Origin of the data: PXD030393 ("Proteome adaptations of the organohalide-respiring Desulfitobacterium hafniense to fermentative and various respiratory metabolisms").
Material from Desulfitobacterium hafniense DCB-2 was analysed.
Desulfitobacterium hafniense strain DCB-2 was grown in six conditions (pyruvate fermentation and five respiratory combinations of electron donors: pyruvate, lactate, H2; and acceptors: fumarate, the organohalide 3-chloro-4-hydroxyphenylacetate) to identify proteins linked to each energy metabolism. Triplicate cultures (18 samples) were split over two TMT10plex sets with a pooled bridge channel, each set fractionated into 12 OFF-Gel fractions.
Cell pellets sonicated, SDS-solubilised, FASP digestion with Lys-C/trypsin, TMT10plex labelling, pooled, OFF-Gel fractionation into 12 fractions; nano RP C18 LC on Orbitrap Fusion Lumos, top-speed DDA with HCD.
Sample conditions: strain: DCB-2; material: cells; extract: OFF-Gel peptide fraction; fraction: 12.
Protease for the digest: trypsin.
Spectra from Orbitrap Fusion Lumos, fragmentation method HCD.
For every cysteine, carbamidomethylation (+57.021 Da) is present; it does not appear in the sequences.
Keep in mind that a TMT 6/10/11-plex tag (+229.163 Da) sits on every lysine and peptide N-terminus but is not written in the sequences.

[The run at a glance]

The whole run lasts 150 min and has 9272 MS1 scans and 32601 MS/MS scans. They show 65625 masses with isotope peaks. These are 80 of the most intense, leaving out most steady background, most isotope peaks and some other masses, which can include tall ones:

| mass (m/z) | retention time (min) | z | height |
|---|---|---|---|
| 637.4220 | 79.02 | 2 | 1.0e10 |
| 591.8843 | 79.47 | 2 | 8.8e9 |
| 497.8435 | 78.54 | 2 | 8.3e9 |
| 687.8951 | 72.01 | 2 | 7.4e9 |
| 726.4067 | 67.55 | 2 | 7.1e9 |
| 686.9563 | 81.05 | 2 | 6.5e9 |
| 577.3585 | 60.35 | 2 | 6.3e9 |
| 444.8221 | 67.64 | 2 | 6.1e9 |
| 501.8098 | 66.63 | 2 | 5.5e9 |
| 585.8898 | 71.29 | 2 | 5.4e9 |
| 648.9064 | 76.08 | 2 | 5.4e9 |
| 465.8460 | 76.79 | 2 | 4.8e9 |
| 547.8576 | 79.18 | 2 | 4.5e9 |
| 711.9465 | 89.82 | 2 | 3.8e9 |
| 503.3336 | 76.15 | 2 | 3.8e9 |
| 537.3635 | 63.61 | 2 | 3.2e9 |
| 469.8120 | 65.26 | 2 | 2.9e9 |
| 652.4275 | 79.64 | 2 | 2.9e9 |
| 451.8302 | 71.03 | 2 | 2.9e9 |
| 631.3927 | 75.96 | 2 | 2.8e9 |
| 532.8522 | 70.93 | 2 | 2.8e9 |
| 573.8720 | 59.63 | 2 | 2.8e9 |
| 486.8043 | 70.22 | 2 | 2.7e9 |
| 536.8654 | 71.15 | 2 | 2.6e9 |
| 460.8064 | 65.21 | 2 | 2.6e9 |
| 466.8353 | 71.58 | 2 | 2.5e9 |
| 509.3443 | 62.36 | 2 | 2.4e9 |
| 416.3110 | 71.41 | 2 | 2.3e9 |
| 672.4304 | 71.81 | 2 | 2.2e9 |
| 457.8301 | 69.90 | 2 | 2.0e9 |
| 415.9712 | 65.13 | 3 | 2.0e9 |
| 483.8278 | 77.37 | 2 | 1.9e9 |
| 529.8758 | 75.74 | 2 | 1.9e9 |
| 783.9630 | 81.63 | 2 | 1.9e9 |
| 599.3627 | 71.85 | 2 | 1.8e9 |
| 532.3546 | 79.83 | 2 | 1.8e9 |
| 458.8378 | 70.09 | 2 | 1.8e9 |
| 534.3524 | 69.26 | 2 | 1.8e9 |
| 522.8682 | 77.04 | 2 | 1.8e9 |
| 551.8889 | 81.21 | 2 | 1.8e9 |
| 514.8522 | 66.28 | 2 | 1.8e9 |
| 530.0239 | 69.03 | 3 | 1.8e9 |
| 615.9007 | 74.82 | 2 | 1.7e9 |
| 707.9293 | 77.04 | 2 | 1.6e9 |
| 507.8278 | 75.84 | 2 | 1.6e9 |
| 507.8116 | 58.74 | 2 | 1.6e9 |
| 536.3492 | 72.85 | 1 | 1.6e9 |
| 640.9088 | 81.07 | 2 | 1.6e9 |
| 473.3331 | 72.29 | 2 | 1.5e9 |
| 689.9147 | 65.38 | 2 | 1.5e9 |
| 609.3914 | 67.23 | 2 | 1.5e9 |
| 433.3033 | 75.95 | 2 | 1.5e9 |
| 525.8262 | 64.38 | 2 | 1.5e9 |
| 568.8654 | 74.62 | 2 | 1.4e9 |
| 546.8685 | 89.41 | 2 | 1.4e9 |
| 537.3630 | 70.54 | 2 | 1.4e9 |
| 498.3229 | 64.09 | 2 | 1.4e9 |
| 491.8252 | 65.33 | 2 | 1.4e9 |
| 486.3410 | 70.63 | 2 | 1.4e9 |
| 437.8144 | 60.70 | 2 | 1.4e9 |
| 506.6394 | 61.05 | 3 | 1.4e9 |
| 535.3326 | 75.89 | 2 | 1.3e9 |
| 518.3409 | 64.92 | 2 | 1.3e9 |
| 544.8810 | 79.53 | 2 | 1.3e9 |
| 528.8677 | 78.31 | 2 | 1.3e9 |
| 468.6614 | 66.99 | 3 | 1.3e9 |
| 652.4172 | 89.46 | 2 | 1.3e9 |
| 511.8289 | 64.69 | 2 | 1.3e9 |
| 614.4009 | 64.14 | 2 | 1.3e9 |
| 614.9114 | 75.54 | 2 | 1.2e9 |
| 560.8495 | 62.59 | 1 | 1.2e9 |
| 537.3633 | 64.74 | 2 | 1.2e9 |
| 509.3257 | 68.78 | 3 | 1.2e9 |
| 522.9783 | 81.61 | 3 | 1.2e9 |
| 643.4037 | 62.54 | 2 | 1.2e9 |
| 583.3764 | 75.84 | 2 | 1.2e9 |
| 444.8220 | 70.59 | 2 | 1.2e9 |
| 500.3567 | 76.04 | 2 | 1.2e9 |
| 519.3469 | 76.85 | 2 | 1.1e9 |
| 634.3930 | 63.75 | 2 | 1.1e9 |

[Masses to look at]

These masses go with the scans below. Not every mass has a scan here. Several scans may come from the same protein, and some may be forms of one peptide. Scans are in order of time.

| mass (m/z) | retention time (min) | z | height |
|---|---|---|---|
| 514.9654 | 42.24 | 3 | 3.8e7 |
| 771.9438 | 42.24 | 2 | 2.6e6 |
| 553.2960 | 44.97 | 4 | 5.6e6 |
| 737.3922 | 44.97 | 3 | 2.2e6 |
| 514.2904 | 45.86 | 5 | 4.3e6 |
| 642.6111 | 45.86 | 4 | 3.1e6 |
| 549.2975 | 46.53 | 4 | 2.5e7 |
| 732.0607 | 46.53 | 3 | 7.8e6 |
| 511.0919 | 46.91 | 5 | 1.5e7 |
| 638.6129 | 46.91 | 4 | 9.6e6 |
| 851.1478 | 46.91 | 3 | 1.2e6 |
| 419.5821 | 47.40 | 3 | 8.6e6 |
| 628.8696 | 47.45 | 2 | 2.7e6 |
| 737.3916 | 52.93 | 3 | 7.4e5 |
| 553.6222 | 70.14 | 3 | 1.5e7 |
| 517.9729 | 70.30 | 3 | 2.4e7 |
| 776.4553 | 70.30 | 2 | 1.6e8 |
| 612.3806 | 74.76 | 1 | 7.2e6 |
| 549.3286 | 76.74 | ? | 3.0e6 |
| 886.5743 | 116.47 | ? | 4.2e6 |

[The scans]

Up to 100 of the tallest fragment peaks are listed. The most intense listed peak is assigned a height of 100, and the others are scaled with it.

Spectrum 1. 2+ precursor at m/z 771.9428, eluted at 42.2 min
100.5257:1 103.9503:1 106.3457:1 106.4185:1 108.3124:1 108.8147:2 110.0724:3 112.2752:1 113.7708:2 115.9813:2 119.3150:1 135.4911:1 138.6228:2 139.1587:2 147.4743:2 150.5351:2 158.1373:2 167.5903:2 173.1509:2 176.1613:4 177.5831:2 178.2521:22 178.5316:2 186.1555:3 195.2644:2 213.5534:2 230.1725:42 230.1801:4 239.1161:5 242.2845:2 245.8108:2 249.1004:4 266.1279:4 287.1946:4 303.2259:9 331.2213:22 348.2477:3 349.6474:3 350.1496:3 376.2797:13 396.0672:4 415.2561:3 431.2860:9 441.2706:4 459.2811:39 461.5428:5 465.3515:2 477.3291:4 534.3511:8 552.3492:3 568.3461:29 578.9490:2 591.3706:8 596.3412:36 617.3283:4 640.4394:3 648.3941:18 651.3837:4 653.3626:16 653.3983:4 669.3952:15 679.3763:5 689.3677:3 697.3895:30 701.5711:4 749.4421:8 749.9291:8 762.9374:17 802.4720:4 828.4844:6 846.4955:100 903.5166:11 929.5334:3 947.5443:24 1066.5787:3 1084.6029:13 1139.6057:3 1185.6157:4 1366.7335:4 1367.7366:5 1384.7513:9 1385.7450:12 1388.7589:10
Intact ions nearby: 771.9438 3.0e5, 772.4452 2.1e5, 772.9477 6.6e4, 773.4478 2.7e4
Top hit: TQHTPTGGGTK (prob. 99%)
From: Catalase-peroxidase (katG, Q24YU1)
Peak annotations: 110.0724: immonium H; 230.1725: intact tag; 239.1161: internal HT; 266.1279: internal QH; 303.2259: a1; 331.2213: b1; 376.2797: y1; 431.2860: a2; 441.2706: b2-H2O; 459.2811: b2; 477.3291: y2; 534.3511: y3; 568.3461: a3; 591.3706: y4; 596.3412: b3; 648.3941: y5; 669.3952: a4; 679.3763: b4-H2O; 697.3895: b4; 749.4421: y6; 762.9374: precursor-H2O²⁺; 828.4844: y7-H2O; 846.4955: y7; 929.5334: y8-H2O; 947.5443: y8; 1084.6029: y9

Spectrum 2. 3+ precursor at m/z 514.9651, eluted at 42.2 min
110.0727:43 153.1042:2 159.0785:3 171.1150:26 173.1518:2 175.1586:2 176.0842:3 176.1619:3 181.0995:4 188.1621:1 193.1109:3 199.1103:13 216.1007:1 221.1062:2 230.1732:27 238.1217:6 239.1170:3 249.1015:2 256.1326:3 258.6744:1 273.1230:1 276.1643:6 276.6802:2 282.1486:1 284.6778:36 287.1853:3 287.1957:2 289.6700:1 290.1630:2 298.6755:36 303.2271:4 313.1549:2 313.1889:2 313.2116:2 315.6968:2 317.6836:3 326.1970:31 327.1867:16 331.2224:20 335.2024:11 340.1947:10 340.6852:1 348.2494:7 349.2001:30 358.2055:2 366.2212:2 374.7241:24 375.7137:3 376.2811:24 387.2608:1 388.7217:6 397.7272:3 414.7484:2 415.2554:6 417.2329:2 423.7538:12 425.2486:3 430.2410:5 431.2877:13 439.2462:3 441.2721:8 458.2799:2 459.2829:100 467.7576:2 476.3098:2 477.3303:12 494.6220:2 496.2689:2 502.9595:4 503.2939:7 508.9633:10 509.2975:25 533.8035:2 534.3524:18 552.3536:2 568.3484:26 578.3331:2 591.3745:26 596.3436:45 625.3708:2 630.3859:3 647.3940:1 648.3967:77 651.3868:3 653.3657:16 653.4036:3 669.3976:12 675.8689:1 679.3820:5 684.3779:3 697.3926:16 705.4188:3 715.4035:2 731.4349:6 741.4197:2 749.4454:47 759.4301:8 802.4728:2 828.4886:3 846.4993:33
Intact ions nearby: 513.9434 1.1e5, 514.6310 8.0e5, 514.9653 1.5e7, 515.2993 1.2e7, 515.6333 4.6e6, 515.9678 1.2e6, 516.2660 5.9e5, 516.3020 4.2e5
The same neutral mass as scan 1, in a different charge state and at about the same time. Shared peaks include that scan's b4, y1, y2, y3, y4, y5, y6 and y7.
Top hit: TQHTPTGGGTK (prob. 99%)
From: Catalase-peroxidase (katG, Q24YU1)
Peak annotations: 110.0727: immonium H; 159.0785: internal TG; 171.1150: internal TP-CO; 181.0995: internal TP-H2O; 199.1103: internal TP; 216.1007: internal TGG; 221.1062: internal HT-H2O; 230.1732: intact tag; 238.1217: internal PTG-H2O; 239.1170: internal HT; 256.1326: internal PTG; 258.6744: y3-H2O²⁺; 273.1230: internal TGGG; 287.1853: y4-H2O²⁺; 289.6700: b3-H2O²⁺; 290.1630: b3-NH3²⁺; 298.6755: b3²⁺; 303.2271: a1; 313.1549: internal PTGG; 315.6968: y5-H2O²⁺; 331.2224: b1; 340.1947: b4-H2O²⁺; 340.6852: b4-NH3²⁺; 349.2001: b4²⁺; 366.2212: y6-H2O²⁺; 376.2811: y1; 388.7217: b5-H2O²⁺; 397.7272: b5²⁺; 414.7484: y7-H2O²⁺; 423.7538: y7²⁺; 431.2877: a2; 439.2462: b6-H2O²⁺; 441.2721: b2-H2O; 459.2829: b2; 467.7576: b7-H2O²⁺; 477.3303: y2; 496.2689: b8-H2O²⁺; 508.9633: precursor-H2O³⁺; 533.8035: y9-H2O²⁺; 534.3524: y3; 568.3484: a3; 578.3331: b3-H2O; 591.3745: y4; 596.3436: b3; 630.3859: y5-H2O; 648.3967: y5; 669.3976: a4; 679.3820: b4-H2O; 697.3926: b4; 731.4349: y6-H2O; 749.4454: y6; 828.4886: y7-H2O; 846.4993: y7

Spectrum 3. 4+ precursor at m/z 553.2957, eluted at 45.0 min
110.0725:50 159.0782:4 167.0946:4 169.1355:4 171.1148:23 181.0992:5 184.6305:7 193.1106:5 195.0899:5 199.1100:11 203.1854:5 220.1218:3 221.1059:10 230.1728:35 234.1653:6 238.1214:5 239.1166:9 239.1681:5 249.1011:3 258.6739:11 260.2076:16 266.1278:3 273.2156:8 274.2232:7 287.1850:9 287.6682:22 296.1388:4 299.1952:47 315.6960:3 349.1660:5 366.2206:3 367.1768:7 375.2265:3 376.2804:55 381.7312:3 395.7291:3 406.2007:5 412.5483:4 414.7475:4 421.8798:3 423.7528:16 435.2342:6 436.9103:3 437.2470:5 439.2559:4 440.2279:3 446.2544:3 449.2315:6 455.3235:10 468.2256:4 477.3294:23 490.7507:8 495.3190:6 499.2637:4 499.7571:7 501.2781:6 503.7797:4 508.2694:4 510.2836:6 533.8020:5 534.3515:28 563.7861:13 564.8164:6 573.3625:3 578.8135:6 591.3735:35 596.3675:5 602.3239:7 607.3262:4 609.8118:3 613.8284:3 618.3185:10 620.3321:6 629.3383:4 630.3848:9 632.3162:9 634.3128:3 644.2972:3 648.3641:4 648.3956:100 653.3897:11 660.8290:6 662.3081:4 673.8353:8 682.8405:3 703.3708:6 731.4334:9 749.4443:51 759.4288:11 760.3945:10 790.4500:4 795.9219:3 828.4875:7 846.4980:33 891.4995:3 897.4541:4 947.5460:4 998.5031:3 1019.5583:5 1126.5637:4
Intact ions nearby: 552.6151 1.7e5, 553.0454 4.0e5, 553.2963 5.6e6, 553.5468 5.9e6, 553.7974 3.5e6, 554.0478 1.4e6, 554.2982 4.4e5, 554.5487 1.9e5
Against scan 2, the neutral mass is about 667.28 Da heavier. Shared peaks include scan 2's y1, y2, y3, y4, y5, y6, y7 and y7²⁺. Shifted by that mass, divided by the ion's charge: scan 2's b1 to 998.5031 (b7 here), b2 to 1126.5637 (b8 here), b3²⁺ to 632.3162 (b9²⁺ here), b4²⁺ to 682.8405 (b10²⁺ here).
Top hit: CP[Oxidation]VTGHTQHTPTGGGTK (prob. 75%)
From: Catalase-peroxidase (katG, Q24YU1), if the peptide is right
Peak annotations: 110.0725: immonium H; 159.0782: internal TG; 167.0946: internal GH-CO; 171.1148: internal TP-CO; 181.0992: internal TP-H2O; 195.0899: internal GH; 199.1100: internal TP; 221.1059: internal HT-H2O; 230.1728: intact tag; 239.1166: internal HT; 239.1681: y2²⁺; 258.6739: y3-H2O²⁺; 266.1278: internal QH; 287.1850: y4-H2O²⁺; 296.1388: internal TGH; 315.6960: y5-H2O²⁺; 349.1660: internal HTQ-H2O; 366.2206: y6-H2O²⁺; 367.1768: internal HTQ; 375.2265: y6²⁺; 376.2804: y1; 414.7475: y7-H2O²⁺; 421.8798: b9³⁺; 423.7528: y7²⁺; 440.2279: b6-H2O²⁺; 449.2315: b6²⁺; 468.2256: internal TQHT; 477.3294: y2; 490.7507: b7-H2O²⁺; 499.7571: b7²⁺; 533.8020: y9-H2O²⁺; 534.3515: y3; 563.7861: b8²⁺; 573.3625: y4-H2O; 591.3735: y4; 602.3239: b3; 630.3848: y5-H2O; 632.3162: b9²⁺; 648.3956: y5; 673.8353: b10-H2O²⁺; 682.8405: b10²⁺; 703.3708: b4; 731.4334: y6-H2O; 749.4443: y6; 760.3945: b5; 795.9219: y14-H2O²⁺; 828.4875: y7-H2O; 846.4980: y7; 897.4541: b6; 947.5460: y8; 998.5031: b7; 1126.5637: b8

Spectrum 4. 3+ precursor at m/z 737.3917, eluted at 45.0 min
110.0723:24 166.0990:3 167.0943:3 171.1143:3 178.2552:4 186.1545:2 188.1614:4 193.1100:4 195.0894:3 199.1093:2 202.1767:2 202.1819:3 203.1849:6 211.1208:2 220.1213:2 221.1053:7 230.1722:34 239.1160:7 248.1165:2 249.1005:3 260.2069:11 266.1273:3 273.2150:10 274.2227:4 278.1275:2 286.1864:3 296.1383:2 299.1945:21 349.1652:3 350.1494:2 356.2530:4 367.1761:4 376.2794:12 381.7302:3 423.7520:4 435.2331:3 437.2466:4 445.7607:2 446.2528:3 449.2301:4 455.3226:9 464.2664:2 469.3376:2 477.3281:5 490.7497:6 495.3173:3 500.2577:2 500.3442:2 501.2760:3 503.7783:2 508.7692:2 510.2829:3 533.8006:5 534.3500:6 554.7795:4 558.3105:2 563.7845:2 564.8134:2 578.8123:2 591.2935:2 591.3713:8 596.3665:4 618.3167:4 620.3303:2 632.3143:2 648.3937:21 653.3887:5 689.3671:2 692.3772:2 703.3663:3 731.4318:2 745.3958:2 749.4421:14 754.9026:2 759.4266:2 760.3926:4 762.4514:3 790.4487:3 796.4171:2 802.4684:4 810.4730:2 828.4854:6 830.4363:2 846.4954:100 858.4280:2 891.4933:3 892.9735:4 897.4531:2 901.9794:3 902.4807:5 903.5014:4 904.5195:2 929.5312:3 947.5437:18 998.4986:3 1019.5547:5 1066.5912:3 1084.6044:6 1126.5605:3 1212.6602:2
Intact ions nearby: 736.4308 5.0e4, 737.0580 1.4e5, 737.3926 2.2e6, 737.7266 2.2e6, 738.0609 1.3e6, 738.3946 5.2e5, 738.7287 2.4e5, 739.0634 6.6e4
Compared with scan 2, this peptide measures about 667.28 Da heavier. Recurring here: that scan's y1, y2, y3, y4, y5, y6, y7 and y7²⁺. Shifted by that mass, divided by the ion's charge: that scan's b1 to 998.4986 (b7 here), b2 to 1126.5605 (b8 here), b3²⁺ to 632.3143 (b9²⁺ here).
Top hit: CP[Oxidation]VTGHTQHTPTGGGTK (prob. 70%)
From: Catalase-peroxidase (katG, Q24YU1), if the peptide is right
Peak annotations: 110.0723: immonium H; 167.0943: internal GH-CO; 171.1143: internal TP-CO; 195.0894: internal GH; 199.1093: internal TP; 211.1208: internal HT-CO; 221.1053: internal HT-H2O; 230.1722: intact tag; 239.1160: internal HT; 266.1273: internal QH; 278.1275: internal TGH-H2O; 296.1383: internal TGH; 349.1652: internal HTQ-H2O; 367.1761: internal HTQ; 376.2794: y1; 423.7520: y7²⁺; 449.2301: b6²⁺; 477.3281: y2; 490.7497: b7-H2O²⁺; 533.8006: y9-H2O²⁺; 534.3500: y3; 554.7795: b8-H2O²⁺; 563.7845: b8²⁺; 591.3713: y4; 632.3143: b9²⁺; 648.3937: y5; 703.3663: b4; 731.4318: y6-H2O; 745.3958: y13-H2O²⁺; 749.4421: y6; 760.3926: b5; 796.4171: y14-NH3²⁺; 828.4854: y7-H2O; 846.4954: y7; 897.4531: b6; 901.9794: y16-H2O²⁺; 902.4807: y16-H2O²⁺+i; 929.5312: y8-H2O; 947.5437: y8; 998.4986: b7; 1066.5912: y9-H2O; 1084.6044: y9; 1126.5605: b8; 1212.6602: y10

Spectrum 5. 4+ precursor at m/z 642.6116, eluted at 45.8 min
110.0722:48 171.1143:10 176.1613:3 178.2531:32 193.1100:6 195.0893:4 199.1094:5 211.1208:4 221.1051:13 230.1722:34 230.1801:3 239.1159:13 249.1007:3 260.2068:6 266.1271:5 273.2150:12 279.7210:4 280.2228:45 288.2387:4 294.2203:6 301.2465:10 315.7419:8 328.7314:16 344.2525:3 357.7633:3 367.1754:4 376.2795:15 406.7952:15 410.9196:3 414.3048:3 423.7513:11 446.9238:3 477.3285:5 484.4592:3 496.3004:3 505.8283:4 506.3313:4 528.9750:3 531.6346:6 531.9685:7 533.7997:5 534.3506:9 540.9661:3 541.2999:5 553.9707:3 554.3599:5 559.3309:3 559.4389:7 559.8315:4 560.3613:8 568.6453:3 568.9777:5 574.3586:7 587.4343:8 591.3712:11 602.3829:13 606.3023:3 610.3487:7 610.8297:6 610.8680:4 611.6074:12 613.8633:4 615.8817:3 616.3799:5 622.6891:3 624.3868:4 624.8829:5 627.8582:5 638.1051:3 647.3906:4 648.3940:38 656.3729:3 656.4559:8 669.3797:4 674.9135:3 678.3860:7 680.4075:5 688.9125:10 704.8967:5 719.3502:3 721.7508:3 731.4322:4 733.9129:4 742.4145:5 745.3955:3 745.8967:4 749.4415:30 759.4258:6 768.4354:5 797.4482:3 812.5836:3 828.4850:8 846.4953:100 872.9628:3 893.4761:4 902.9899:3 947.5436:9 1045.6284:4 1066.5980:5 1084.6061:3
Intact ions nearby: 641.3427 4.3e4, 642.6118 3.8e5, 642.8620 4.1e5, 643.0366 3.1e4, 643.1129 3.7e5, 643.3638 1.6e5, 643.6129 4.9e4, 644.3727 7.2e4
Compared with scan 2, this peptide measures about 1024.54 Da heavier. Shared peaks include that scan's y1, y2, y3, y4, y5, y6, y7 and y7²⁺.
Top hit: KCP[Oxidation]VTGHTQHTPTGGGTK (prob. 65%) or KCPVTGH[Oxidation]TQHTPTGGGTK (prob. 10%)
From: Catalase-peroxidase (katG, Q24YU1), if the peptide is right
Peak annotations for the first candidate: 110.0722: immonium H; 171.1143: internal TP-CO; 195.0893: internal GH; 199.1094: internal TP; 211.1208: internal HT-CO; 221.1051: internal HT-H2O; 230.1722: intact tag; 239.1159: internal HT; 266.1271: internal QH; 294.2203: b1²⁺; 367.1754: internal HTQ; 376.2795: y1; 423.7513: y7²⁺; 477.3285: y2; 533.7997: y9-H2O²⁺; 534.3506: y3; 540.9661: b10³⁺; 541.2999: b10³⁺+i; 559.3309: b6²⁺; 559.4389: a1; 559.8315: b6²⁺+i; 587.4343: b1; 591.3712: y4; 627.8582: b7²⁺; 638.1051: precursor-H2O⁴⁺; 648.3940: y5; 669.3797: b8-H2O²⁺; 678.3860: b8²⁺; 731.4322: y6-H2O; 742.4145: b9²⁺; 745.3955: y13-H2O²⁺; 745.8967: y13-H2O²⁺+i; 749.4415: y6; 828.4850: y7-H2O; 846.4953: y7; 947.5436: y8; 1066.5980: y9-H2O; 1084.6061: y9

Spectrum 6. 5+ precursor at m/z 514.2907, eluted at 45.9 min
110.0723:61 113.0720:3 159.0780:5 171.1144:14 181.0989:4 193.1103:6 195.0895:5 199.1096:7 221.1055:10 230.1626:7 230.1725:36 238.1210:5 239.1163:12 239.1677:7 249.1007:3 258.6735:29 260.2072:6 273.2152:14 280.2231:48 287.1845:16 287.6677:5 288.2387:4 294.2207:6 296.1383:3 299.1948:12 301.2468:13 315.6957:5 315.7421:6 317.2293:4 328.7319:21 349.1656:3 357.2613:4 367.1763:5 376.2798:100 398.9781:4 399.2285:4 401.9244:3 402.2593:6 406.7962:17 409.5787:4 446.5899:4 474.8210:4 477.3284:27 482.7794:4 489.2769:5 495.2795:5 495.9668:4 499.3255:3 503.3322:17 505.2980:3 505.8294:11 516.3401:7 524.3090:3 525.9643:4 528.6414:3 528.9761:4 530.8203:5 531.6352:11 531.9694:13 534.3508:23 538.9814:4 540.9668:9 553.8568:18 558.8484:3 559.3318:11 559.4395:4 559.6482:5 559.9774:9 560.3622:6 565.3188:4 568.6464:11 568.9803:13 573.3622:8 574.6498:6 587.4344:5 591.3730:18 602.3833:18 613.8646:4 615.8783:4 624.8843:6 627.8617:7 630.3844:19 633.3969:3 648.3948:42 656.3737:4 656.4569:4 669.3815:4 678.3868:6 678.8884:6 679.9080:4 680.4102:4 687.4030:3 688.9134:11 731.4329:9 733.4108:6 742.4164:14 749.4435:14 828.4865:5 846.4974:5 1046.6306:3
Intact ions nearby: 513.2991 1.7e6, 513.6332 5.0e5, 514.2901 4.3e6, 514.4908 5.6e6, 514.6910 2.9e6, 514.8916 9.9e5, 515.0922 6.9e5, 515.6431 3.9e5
Compared with scan 2, this peptide measures about 1024.54 Da heavier. Shared peaks include that scan's y1, y2, y3, y4, y5, y6 and y7.
Top hit: KCP[Oxidation]VTGHTQHTPTGGGTK (prob. 70%)
From: Catalase-peroxidase (katG, Q24YU1), if the peptide is right
Peak annotations: 110.0723: immonium H; 159.0780: internal TG; 171.1144: internal TP-CO; 181.0989: internal TP-H2O; 195.0895: internal GH; 199.1096: internal TP; 221.1055: internal HT-H2O; 230.1626: y2-H2O²⁺; 230.1725: intact tag; 239.1163: internal HT; 239.1677: y2²⁺; 258.6735: y3-H2O²⁺; 287.1845: y4-H2O²⁺; 294.2207: b1²⁺; 296.1383: internal TGH; 315.6957: y5-H2O²⁺; 349.1656: internal HTQ-H2O; 367.1763: internal HTQ; 376.2798: y1; 477.3284: y2; 495.2795: b9³⁺; 516.3401: y3-H2O; 530.8203: b5²⁺; 534.3508: y3; 540.9668: b10³⁺; 559.3318: b6²⁺; 559.4395: a1; 573.3622: y4-H2O; 574.6498: b11³⁺; 587.4344: b1; 591.3730: y4; 627.8617: b7²⁺; 630.3844: y5-H2O; 648.3948: y5; 669.3815: b8-H2O²⁺; 678.3868: b8²⁺; 678.8884: b8²⁺+i; 731.4329: y6-H2O; 733.4108: b9-H2O²⁺; 742.4164: b9²⁺; 749.4435: y6; 828.4865: y7-H2O; 846.4974: y7

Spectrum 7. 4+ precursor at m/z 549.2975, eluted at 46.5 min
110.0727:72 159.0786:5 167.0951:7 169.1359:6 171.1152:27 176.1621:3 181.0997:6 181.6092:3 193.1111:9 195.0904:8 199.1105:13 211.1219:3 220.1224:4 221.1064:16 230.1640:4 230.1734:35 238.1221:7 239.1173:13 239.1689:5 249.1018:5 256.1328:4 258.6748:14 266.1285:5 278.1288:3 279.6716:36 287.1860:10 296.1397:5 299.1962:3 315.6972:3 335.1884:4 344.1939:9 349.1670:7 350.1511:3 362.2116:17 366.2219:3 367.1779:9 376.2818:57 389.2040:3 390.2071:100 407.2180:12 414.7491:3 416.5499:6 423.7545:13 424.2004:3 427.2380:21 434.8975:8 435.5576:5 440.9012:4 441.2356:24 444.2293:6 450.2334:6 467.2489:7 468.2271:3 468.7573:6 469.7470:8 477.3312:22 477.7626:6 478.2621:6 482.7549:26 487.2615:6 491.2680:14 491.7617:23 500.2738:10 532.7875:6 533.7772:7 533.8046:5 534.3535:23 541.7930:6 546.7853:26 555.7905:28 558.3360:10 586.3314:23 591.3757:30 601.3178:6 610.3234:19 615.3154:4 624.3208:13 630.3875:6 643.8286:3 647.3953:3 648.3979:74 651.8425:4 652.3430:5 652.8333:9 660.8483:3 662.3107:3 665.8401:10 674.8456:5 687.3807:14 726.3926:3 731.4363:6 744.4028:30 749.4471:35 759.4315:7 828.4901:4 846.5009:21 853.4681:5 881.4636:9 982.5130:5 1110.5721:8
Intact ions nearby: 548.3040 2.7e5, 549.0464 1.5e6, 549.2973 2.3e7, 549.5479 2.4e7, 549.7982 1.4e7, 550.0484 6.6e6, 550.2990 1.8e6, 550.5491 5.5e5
Relative to scan 2, the neutral mass is about 651.29 Da heavier. Recurring here: scan 2's y1, y2, y3, y4, y5, y6, y7 and y7²⁺. Shifted by that mass, divided by the ion's charge: scan 2's b1 to 982.5130 (b7 here), b2 to 1110.5721 (b8 here), b3²⁺ to 624.3208 (b9²⁺ here), b4²⁺ to 674.8456 (b10²⁺ here).
Top hit: CPVTGHTQHTPTGGGTK (prob. 99%)
From: Catalase-peroxidase (katG, Q24YU1)
Peak annotations: 110.0727: immonium H; 159.0786: internal TG; 167.0951: internal GH-CO; 171.1152: internal TP-CO; 181.0997: internal TP-H2O; 195.0904: internal GH; 199.1105: internal TP; 211.1219: internal HT-CO; 221.1064: internal HT-H2O; 230.1640: y2-H2O²⁺; 230.1734: intact tag; 238.1221: internal PTG-H2O; 239.1173: internal HT; 239.1689: y2²⁺; 256.1328: internal PTG; 258.6748: y3-H2O²⁺; 266.1285: internal QH; 278.1288: internal TGH-H2O; 287.1860: y4-H2O²⁺; 296.1397: internal TGH; 315.6972: y5-H2O²⁺; 349.1670: internal HTQ-H2O; 362.2116: a1; 366.2219: y6-H2O²⁺; 367.1779: internal HTQ; 376.2818: y1; 390.2071: b1; 414.7491: y7-H2O²⁺; 416.5499: b9³⁺; 423.7545: y7²⁺; 424.2004: internal GHTQ; 441.2356: b6²⁺; 450.2334: b10³⁺; 468.2271: internal TQHT; 477.3312: y2; 482.7549: b7-H2O²⁺; 487.2615: b2; 491.7617: b7²⁺; 533.8046: y9-H2O²⁺; 534.3535: y3; 546.7853: b8-H2O²⁺; 555.7905: b8²⁺; 558.3360: a3; 586.3314: b3; 591.3757: y4; 615.3154: b9-H2O²⁺; 624.3208: b9²⁺; 630.3875: y5-H2O; 648.3979: y5; 665.8401: b10-H2O²⁺; 674.8456: b10²⁺; 687.3807: b4; 726.3926: b5-H2O; 731.4363: y6-H2O; 744.4028: b5; 749.4471: y6; 828.4901: y7-H2O; 846.5009: y7; 853.4681: a6; 881.4636: b6; 982.5130: b7; 1110.5721: b8

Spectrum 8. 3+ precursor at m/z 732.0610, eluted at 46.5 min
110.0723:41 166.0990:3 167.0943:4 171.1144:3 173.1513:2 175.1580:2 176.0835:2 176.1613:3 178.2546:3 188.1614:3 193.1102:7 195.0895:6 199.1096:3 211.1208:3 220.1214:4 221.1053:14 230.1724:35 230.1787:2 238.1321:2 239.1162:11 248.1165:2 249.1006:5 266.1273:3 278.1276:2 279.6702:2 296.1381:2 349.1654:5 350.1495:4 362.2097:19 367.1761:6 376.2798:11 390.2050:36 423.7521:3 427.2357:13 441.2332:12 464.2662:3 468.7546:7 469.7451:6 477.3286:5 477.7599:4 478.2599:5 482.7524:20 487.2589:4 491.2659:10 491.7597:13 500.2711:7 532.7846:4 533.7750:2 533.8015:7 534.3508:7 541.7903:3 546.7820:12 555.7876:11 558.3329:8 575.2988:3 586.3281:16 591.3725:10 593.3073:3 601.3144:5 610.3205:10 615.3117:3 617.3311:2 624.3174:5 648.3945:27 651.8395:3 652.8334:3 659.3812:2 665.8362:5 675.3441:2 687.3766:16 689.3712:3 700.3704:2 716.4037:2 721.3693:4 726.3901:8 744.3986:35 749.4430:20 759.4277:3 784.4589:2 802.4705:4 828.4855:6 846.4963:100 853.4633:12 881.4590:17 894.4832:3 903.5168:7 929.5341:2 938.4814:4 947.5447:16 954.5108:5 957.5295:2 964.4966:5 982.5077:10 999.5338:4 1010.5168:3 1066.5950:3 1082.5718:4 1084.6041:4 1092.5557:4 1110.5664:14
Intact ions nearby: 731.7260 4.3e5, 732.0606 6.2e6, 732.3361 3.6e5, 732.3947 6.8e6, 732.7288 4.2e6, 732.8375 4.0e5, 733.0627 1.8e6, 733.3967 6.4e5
Same neutral mass as scan 7, in a different charge state and at about the same time. The peaks in common include that scan's y1, y2, y3, y4, y5, y6, y7 and y7²⁺.
Top hit: CPVTGHTQHTPTGGGTK (prob. 99%)
From: Catalase-peroxidase (katG, Q24YU1)
Peak annotations: 110.0723: immonium H; 167.0943: internal GH-CO; 171.1144: internal TP-CO; 195.0895: internal GH; 199.1096: internal TP; 211.1208: internal HT-CO; 221.1053: internal HT-H2O; 230.1724: intact tag; 238.1321: internal QH-CO; 239.1162: internal HT; 266.1273: internal QH; 278.1276: internal TGH-H2O; 296.1381: internal TGH; 349.1654: internal HTQ-H2O; 362.2097: a1; 367.1761: internal HTQ; 376.2798: y1; 390.2050: b1; 423.7521: y7²⁺; 441.2332: b6²⁺; 477.3286: y2; 482.7524: b7-H2O²⁺; 487.2589: b2; 491.7597: b7²⁺; 533.8015: y9-H2O²⁺; 534.3508: y3; 546.7820: b8-H2O²⁺; 555.7876: b8²⁺; 558.3329: a3; 586.3281: b3; 591.3725: y4; 593.3073: internal PVTGHT; 615.3117: b9-H2O²⁺; 624.3174: b9²⁺; 648.3945: y5; 659.3812: a4; 665.8362: b10-H2O²⁺; 687.3766: b4; 716.4037: a5; 726.3901: precursor-NH3³⁺; 744.3986: b5; 749.4430: y6; 828.4855: y7-H2O; 846.4963: y7; 853.4633: a6; 881.4590: b6; 894.4832: y16-NH3²⁺; 929.5341: y8-H2O; 947.5447: y8; 954.5108: a7; 964.4966: b7-H2O; 982.5077: b7; 1066.5950: y9-H2O; 1082.5718: a8; 1084.6041: y9; 1092.5557: b8-H2O; 1110.5664: b8

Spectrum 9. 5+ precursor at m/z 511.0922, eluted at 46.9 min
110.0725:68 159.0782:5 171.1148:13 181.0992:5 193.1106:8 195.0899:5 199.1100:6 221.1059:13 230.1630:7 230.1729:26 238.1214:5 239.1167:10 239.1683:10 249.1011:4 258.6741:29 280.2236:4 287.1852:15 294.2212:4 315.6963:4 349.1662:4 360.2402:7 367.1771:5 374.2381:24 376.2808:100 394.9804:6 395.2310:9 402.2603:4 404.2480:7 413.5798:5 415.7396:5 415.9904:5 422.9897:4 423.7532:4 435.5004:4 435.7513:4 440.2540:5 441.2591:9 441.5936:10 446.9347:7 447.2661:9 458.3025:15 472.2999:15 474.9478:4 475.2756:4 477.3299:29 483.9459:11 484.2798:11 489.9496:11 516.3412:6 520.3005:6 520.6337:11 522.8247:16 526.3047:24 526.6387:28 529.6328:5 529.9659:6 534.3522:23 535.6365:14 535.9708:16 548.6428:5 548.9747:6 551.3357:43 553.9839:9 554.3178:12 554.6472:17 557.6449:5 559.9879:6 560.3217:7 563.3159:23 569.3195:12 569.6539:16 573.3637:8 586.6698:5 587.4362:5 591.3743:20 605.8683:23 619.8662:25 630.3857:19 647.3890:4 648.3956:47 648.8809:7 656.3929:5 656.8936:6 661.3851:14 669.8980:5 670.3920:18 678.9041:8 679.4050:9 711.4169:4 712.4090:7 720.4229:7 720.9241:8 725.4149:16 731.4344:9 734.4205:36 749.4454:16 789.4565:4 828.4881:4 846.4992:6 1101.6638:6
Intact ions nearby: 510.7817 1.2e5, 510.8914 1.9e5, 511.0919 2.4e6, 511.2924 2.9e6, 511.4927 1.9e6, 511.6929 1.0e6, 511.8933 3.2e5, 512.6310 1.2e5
Relative to scan 8, this peptide measures about 357.26 Da heavier. Shared peaks include scan 8's y1, y2, y3, y4, y5, y6, y7 and y7²⁺. Moved by the same mass, divided by the ion's charge: scan 8's b5 to 1101.6638 (b6 here), b6²⁺ to 619.8662 (b7²⁺ here), b7²⁺ to 670.3920 (b8²⁺ here), b8²⁺ to 734.4205 (b9²⁺ here).
Top hit: KCPVTGHTQHTPTGGGTK (prob. 99%)
From: Catalase-peroxidase (katG, Q24YU1)
Peak annotations: 110.0725: immonium H; 159.0782: internal TG; 171.1148: internal TP-CO; 181.0992: internal TP-H2O; 195.0899: internal GH; 199.1100: internal TP; 221.1059: internal HT-H2O; 230.1630: y2-H2O²⁺; 230.1729: intact tag; 239.1167: internal HT; 239.1683: y2²⁺; 258.6741: y3-H2O²⁺; 287.1852: y4-H2O²⁺; 294.2212: b1²⁺; 315.6963: y5-H2O²⁺; 349.1662: internal HTQ-H2O; 367.1771: internal HTQ; 374.2381: b2²⁺; 376.2808: y1; 413.5798: b7³⁺; 423.7532: y7²⁺; 447.2661: b8³⁺; 472.2999: b4²⁺; 477.3299: y2; 489.9496: b9³⁺; 516.3412: y3-H2O; 522.8247: b5²⁺; 534.3522: y3; 535.6365: b10³⁺; 535.9708: b10³⁺+i; 551.3357: b6²⁺; 569.3195: b11³⁺; 569.6539: b11³⁺+i; 573.3637: y4-H2O; 587.4362: b1; 591.3743: y4; 619.8662: b7²⁺; 630.3857: y5-H2O; 648.3956: y5; 661.3851: b8-H2O²⁺; 670.3920: b8²⁺; 725.4149: b9-H2O²⁺; 731.4344: y6-H2O; 734.4205: b9²⁺; 749.4454: y6; 828.4881: y7-H2O; 846.4992: y7; 1101.6638: b6

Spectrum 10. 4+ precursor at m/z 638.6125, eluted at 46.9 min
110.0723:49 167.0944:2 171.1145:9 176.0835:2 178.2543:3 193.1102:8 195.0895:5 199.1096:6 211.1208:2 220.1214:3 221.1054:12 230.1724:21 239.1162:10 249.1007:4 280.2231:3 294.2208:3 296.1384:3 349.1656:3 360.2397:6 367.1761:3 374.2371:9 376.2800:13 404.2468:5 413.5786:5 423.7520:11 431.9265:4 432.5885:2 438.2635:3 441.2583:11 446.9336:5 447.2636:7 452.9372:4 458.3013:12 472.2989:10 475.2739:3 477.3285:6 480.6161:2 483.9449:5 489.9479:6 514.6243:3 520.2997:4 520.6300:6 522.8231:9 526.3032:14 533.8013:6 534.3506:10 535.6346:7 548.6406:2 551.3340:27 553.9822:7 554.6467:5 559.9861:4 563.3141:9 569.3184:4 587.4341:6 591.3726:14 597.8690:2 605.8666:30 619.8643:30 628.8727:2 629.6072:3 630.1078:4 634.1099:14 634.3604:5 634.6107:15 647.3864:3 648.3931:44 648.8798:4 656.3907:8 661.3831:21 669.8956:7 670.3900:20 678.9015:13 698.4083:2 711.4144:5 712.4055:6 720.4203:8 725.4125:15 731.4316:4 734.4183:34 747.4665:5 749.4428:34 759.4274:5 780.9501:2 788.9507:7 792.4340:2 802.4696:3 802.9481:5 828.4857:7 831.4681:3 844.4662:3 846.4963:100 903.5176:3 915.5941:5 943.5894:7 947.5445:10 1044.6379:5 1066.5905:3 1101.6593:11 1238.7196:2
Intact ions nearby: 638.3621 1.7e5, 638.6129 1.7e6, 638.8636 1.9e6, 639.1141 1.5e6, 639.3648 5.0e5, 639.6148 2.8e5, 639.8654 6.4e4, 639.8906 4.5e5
The same neutral mass as scan 9, at another charge and at about the same time. Shared peaks include that scan's y1, y2, y3, y4, y5, y6, y7 and y7²⁺.
Top hit: KCPVTGHTQHTPTGGGTK (prob. 99%)
From: Catalase-peroxidase (katG, Q24YU1)
Peak annotations: 110.0723: immonium H; 167.0944: internal GH-CO; 171.1145: internal TP-CO; 195.0895: internal GH; 199.1096: internal TP; 211.1208: internal HT-CO; 221.1054: internal HT-H2O; 230.1724: intact tag; 239.1162: internal HT; 294.2208: b1²⁺; 296.1384: internal TGH; 349.1656: internal HTQ-H2O; 367.1761: internal HTQ; 374.2371: b2²⁺; 376.2800: y1; 413.5786: b7³⁺; 423.7520: y7²⁺; 447.2636: b8³⁺; 472.2989: b4²⁺; 477.3285: y2; 489.9479: b9³⁺; 522.8231: b5²⁺; 533.8013: y9-H2O²⁺; 534.3506: y3; 535.6346: b10³⁺; 551.3340: b6²⁺; 569.3184: b11³⁺; 587.4341: b1; 591.3726: y4; 619.8643: b7²⁺; 634.1099: precursor-H2O⁴⁺; 634.3604: precursor-NH3⁴⁺; 648.3931: y5; 661.3831: b8-H2O²⁺; 670.3900: b8²⁺; 725.4125: b9-H2O²⁺; 731.4316: y6-H2O; 734.4183: b9²⁺; 747.4665: b2; 749.4428: y6; 802.9481: b10²⁺; 828.4857: y7-H2O; 844.4662: b11-H2O²⁺; 846.4963: y7; 915.5941: a4; 943.5894: b4; 947.5445: y8; 1044.6379: b5; 1066.5905: y9-H2O; 1101.6593: b6; 1238.7196: b7

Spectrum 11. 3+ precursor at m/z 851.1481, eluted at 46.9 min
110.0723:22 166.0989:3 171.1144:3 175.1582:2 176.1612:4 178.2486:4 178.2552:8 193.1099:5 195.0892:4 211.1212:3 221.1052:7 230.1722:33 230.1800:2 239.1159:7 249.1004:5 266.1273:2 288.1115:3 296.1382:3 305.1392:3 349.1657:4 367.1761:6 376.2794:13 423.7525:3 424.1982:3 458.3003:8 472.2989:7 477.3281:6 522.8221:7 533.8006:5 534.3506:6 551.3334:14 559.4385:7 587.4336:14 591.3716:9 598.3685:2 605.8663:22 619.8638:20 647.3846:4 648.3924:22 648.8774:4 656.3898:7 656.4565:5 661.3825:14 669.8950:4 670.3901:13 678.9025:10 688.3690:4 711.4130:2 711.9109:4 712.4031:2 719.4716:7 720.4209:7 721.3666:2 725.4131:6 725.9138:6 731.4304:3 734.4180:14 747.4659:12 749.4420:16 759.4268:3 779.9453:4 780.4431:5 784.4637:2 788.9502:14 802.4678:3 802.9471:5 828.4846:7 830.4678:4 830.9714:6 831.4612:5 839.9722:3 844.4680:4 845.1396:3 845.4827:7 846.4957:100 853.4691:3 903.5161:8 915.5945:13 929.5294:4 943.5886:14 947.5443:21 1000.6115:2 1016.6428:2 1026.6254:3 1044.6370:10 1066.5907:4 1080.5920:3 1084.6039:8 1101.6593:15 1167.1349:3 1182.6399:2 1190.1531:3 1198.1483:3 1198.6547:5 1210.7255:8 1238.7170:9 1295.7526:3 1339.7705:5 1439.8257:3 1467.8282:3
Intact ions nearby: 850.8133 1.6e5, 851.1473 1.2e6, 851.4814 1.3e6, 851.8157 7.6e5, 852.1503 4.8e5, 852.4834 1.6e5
Same neutral mass as scan 10, in a different charge state and at about the same time. The peaks in common include scan 10's y2, y3, y4, y5, y6, y7, y7²⁺ and y8.
Top hit: KCPVTGHTQHTPTGGGTK (prob. 99%)
From: Catalase-peroxidase (katG, Q24YU1)
Peak annotations: 110.0723: immonium H; 195.0892: internal GH; 211.1212: internal HT-CO; 221.1052: internal HT-H2O; 230.1722: intact tag; 239.1159: internal HT; 266.1273: internal QH; 296.1382: internal TGH; 349.1657: internal HTQ-H2O; 367.1761: internal HTQ; 376.2794: y1; 423.7525: y7²⁺; 424.1982: internal GHTQ; 472.2989: b4²⁺; 477.3281: y2; 522.8221: b5²⁺; 533.8006: y9-H2O²⁺; 534.3506: y3; 551.3334: b6²⁺; 559.4385: a1; 587.4336: b1; 591.3716: y4; 619.8638: b7²⁺; 648.3924: y5; 661.3825: b8-H2O²⁺; 670.3901: b8²⁺; 719.4716: a2; 725.4131: b9-H2O²⁺; 725.9138: b9-H2O²⁺+i; 731.4304: y6-H2O; 734.4180: b9²⁺; 747.4659: b2; 749.4420: y6; 802.9471: b10²⁺; 828.4846: y7-H2O; 844.4680: b11-H2O²⁺; 845.1396: precursor-H2O³⁺; 846.4957: y7; 853.4691: b11²⁺; 915.5945: a4; 929.5294: y8-H2O; 943.5886: b4; 947.5443: y8; 1016.6428: a5; 1026.6254: b5-H2O; 1044.6370: b5; 1066.5907: y9-H2O; 1084.6039: y9; 1101.6593: b6; 1210.7255: a7; 1238.7170: b7; 1339.7705: b8; 1439.8257: a9; 1467.8282: b9

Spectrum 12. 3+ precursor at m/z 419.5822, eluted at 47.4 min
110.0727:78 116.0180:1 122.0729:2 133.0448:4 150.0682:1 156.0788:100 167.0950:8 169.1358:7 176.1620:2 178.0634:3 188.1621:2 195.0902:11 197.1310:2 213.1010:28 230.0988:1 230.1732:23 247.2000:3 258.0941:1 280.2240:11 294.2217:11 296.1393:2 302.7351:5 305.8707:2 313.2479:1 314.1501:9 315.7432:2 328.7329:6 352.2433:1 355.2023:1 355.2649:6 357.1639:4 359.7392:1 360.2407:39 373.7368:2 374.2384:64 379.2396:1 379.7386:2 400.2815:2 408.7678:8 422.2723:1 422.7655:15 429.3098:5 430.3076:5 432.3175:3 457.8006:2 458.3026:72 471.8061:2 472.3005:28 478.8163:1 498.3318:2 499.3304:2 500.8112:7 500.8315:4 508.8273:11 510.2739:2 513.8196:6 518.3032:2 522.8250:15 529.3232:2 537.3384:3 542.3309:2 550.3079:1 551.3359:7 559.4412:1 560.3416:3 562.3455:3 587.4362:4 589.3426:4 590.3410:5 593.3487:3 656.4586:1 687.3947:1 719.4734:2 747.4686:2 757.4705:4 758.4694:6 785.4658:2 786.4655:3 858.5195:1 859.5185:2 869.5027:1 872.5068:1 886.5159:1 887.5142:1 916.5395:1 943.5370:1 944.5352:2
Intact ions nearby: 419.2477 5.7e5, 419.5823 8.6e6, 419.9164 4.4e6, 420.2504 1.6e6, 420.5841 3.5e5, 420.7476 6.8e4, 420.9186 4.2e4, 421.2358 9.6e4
Relative to scan 10, the neutral mass is about 1294.70 Da lighter. Shared peaks include that scan's b1, b1²⁺, b2, b2²⁺, b4²⁺, b5²⁺ and b6²⁺.
Top hit: KCPVTGH (prob. 98%)
From: Catalase-peroxidase (katG, Q24YU1)
Peak annotations: 110.0727: immonium H; 133.0448: immonium C(cam); 156.0788: y1; 169.1358: internal PV-CO; 195.0902: y2-H2O; 197.1310: internal PV; 213.1010: y2; 230.0988: internal CP-CO; 230.1732: intact tag; 258.0941: internal CP; 294.2217: b1²⁺; 296.1393: y3-H2O; 314.1501: y3; 355.2023: internal PVTG; 357.1639: internal CPV; 374.2384: b2²⁺; 422.7655: b3²⁺; 472.3005: b4²⁺; 510.2739: y5; 513.8196: b5-H2O²⁺; 522.8250: b5²⁺; 542.3309: b6-H2O²⁺; 551.3359: b6²⁺; 559.4412: a1; 587.4362: b1; 719.4734: a2; 747.4686: b2

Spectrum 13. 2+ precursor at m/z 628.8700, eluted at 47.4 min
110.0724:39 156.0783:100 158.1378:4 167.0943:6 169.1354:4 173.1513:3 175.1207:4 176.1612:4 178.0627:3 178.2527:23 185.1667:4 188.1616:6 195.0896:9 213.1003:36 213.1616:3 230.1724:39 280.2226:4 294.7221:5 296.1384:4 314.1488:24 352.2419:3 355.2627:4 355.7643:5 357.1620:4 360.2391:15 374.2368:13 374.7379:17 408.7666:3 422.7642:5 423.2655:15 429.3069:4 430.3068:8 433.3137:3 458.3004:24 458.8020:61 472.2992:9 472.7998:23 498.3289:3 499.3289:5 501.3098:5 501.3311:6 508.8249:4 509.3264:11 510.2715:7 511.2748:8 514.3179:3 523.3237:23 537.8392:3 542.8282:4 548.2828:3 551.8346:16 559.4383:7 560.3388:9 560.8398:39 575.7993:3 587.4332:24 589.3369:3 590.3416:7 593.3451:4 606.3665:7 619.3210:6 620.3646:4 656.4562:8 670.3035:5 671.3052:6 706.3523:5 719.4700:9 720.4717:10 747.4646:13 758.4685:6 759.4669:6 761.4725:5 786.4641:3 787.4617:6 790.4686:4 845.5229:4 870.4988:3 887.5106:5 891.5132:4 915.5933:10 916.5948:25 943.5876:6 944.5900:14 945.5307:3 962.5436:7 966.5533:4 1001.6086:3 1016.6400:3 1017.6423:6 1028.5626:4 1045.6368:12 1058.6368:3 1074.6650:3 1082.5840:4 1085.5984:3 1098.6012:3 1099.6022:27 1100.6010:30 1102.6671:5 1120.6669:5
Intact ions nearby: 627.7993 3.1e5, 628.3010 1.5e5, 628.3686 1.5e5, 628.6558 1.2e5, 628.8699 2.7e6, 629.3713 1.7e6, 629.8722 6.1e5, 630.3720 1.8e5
Same neutral mass as scan 12, at another charge and at about the same time. The peaks in common include scan 12's b1, b2, b4²⁺, y1, y2, y3 and y5.
Top hit: KCPVTGH (prob. 95%)
From: Catalase-peroxidase (katG, Q24YU1)
Peak annotations: 110.0724: immonium H; 156.0783: y1; 195.0896: y2-H2O; 213.1003: y2; 230.1724: intact tag; 296.1384: y3-H2O; 314.1488: y3; 357.1620: internal CPV; 472.2992: b4²⁺; 510.2715: y5; 559.4383: a1; 587.4332: b1; 670.3035: y6; 719.4700: a2; 747.4646: b2; 915.5933: a4; 943.5876: b4

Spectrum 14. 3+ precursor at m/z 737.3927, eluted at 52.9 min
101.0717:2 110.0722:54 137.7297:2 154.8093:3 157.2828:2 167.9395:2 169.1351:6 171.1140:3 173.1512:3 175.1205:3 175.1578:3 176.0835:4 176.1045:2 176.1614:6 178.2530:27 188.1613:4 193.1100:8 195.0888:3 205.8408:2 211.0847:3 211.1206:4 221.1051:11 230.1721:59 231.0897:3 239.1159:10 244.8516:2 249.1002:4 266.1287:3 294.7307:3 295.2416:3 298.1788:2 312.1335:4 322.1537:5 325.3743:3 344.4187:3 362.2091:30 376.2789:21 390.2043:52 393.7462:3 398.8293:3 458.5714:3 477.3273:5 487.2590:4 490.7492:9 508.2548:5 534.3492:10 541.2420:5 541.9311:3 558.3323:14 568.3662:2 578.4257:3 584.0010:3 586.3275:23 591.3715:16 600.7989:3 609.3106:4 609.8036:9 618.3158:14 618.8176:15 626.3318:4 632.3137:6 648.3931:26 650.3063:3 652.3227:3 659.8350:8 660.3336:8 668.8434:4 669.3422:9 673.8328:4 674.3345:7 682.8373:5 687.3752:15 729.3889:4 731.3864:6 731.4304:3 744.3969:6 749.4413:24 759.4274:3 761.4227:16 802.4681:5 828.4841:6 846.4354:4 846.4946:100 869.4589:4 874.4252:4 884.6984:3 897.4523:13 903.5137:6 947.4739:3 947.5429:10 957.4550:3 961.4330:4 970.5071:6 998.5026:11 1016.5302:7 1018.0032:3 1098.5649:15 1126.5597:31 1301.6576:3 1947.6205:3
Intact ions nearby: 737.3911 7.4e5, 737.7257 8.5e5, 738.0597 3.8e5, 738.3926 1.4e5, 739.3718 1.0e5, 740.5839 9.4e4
Compared with scan 8, this peptide measures about 16.00 Da heavier. Shared peaks include that scan's y1, y2, y3, y4, y5, y6, y7 and y8. Shifted by that mass, divided by the ion's charge: that scan's b6 to 897.4523, b7 to 998.5026, b8 to 1126.5597, b9²⁺ to 632.3137.
Top hit: CPVTGH[Oxidation]TQHTPTGGGTK (prob. 90%)
From: Catalase-peroxidase (katG, Q24YU1)
Peak annotations: 101.0717: immonium Q; 110.0722: immonium H; 211.0847: internal GH[Oxidation]; 211.1206: internal HT-CO; 221.1051: internal HT-H2O; 230.1721: intact tag; 239.1159: internal HT; 266.1287: internal QH; 298.1788: internal PVT; 312.1335: internal TGH[Oxidation]; 362.2091: a1; 376.2789: y1; 390.2043: b1; 477.3273: y2; 487.2590: b2; 490.7492: b7-H2O²⁺; 508.2548: internal PVTGH[Oxidation]; 534.3492: y3; 558.3323: a3; 586.3275: b3; 591.3715: y4; 632.3137: b9²⁺; 648.3931: y5; 673.8328: b10-H2O²⁺; 674.3345: b10-H2O²⁺+i; 682.8373: b10²⁺; 687.3752: b4; 731.3864: precursor-H2O³⁺; 731.4304: y6-H2O; 744.3969: b5; 749.4413: y6; 828.4841: y7-H2O; 846.4946: y7; 869.4589: a6; 897.4523: b6; 947.5429: y8; 970.5071: a7; 998.5026: b7; 1098.5649: a8; 1126.5597: b8

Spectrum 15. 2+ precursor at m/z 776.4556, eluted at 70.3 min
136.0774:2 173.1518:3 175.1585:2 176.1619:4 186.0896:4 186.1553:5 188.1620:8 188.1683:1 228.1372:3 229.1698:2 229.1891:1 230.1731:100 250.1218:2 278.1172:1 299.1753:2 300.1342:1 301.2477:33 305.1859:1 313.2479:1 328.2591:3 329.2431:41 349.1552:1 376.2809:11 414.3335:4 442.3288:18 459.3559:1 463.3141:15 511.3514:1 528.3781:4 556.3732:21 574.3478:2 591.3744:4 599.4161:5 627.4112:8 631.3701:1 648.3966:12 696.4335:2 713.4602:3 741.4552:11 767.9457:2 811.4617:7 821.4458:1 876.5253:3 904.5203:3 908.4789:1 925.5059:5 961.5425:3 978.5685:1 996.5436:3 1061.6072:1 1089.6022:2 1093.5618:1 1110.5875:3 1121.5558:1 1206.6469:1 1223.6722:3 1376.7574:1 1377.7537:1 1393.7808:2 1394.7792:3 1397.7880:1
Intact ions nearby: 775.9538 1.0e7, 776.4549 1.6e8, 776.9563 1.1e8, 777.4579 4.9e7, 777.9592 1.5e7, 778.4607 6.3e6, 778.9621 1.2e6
Top hit: VLNANYGQSK (prob. 99%)
From: Catalase-peroxidase (katG, Q24YU1)
Peak annotations: 136.0774: immonium Y; 186.0896: internal NA; 228.1372: internal LN; 230.1731: intact tag; 250.1218: internal NY-CO; 278.1172: internal NY; 299.1753: internal LNA; 300.1342: internal NAN; 301.2477: a1; 329.2431: b1; 349.1552: internal ANY; 376.2809: y1; 414.3335: a2; 442.3288: b2; 463.3141: y2; 528.3781: a3; 556.3732: b3; 574.3478: y3-NH3; 591.3744: y3; 599.4161: a4; 627.4112: b4; 631.3701: y4-NH3; 648.3966: y4; 713.4602: a5; 741.4552: b5; 767.9457: precursor-NH3²⁺; 811.4617: y5; 876.5253: a6; 904.5203: b6; 908.4789: y6-NH3; 925.5059: y6; 961.5425: b7; 996.5436: y7; 1061.6072: a8; 1089.6022: b8; 1093.5618: y8-NH3; 1110.5875: y8; 1206.6469: y9-NH3; 1223.6722: y9

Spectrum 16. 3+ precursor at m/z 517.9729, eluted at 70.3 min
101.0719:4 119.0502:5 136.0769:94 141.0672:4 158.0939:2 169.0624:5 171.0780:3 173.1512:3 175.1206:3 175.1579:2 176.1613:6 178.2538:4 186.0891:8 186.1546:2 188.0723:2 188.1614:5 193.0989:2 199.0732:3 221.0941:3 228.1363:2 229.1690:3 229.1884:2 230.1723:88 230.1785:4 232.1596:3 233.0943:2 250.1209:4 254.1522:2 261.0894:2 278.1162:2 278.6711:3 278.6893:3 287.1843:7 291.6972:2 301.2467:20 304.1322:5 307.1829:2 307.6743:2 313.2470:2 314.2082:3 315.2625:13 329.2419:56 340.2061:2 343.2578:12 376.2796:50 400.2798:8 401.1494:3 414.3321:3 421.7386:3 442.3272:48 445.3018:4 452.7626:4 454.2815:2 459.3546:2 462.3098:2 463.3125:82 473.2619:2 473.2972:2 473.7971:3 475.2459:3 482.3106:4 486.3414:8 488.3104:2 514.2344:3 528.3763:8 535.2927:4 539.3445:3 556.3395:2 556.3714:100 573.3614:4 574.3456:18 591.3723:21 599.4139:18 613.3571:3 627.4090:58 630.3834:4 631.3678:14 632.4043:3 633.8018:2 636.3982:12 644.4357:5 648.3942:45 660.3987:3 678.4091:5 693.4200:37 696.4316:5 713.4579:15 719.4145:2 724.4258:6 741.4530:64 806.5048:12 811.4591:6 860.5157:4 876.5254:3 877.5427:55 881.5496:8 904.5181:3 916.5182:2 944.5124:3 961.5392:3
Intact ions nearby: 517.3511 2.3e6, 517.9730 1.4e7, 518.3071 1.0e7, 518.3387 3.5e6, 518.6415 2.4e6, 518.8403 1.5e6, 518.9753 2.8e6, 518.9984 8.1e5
The same neutral mass as scan 15, at another charge and at about the same time. Recurring here: that scan's b5, b6, b7, y1, y2, y3, y4 and y5.
Top hit: VLNANYGQSK (prob. 99%)
From: Catalase-peroxidase (katG, Q24YU1)
Peak annotations: 101.0719: immonium Q; 136.0769: immonium Y; 158.0939: internal NA-CO; 186.0891: internal NA; 193.0989: internal YG-CO; 221.0941: internal YG; 228.1363: internal LN; 230.1723: intact tag; 232.1596: y2²⁺; 250.1209: internal NY-CO; 278.1162: internal NY; 287.1843: y3-H2O²⁺; 301.2467: a1; 329.2419: b1; 376.2796: y1; 414.3321: a2; 442.3272: b2; 445.3018: y2-H2O; 463.3125: y2; 528.3763: a3; 539.3445: b3-NH3; 556.3714: b3; 573.3614: y3-H2O; 574.3456: y3-NH3; 591.3723: y3; 599.4139: a4; 627.4090: b4; 630.3834: y4-H2O; 631.3678: y4-NH3; 648.3942: y4; 713.4579: a5; 724.4258: b5-NH3; 741.4530: b5; 811.4591: y5; 876.5254: a6; 904.5181: b6; 944.5124: b7-NH3; 961.5392: b7

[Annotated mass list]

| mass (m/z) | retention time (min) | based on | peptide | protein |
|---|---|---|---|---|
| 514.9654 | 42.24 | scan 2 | TQHTPTGGGTK | katG |
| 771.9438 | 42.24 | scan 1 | TQHTPTGGGTK | katG |
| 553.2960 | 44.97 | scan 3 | CP[Oxidation]VTGHTQHTPTGGGTK (uncertain) | katG, if the peptide is right |
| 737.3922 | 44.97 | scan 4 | CP[Oxidation]VTGHTQHTPTGGGTK (uncertain) | katG, if the peptide is right |
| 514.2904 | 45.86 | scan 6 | KCP[Oxidation]VTGHTQHTPTGGGTK (uncertain) | katG, if the peptide is right |
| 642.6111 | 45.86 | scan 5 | KCP[Oxidation]VTGHTQHTPTGGGTK (uncertain) | katG, if the peptide is right |
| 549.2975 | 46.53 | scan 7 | CPVTGHTQHTPTGGGTK | katG |
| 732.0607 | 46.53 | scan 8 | CPVTGHTQHTPTGGGTK | katG |
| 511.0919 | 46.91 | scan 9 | KCPVTGHTQHTPTGGGTK | katG |
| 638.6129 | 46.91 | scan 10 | KCPVTGHTQHTPTGGGTK | katG |
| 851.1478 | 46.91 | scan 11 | KCPVTGHTQHTPTGGGTK | katG |
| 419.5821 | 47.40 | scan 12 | KCPVTGH | katG |
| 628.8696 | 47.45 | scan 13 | KCPVTGH | katG |
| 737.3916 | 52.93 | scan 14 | CPVTGH[Oxidation]TQHTPTGGGTK | katG |
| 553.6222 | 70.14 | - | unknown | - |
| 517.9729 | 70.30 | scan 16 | VLNANYGQSK | katG |
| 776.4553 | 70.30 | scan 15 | VLNANYGQSK | katG |
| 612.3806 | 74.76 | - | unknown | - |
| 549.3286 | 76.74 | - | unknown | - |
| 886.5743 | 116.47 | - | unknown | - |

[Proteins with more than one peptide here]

- Scans 1, 2, 7, 8, 9, 10, 11, 12, 13, 14, 15 and 16: 5 peptides of Catalase-peroxidase (katG, Q24YU1). These scans cover residues 5-22 and 622-631 of its 730 residues. Scans 3, 4, 5 and 6 may belong here too.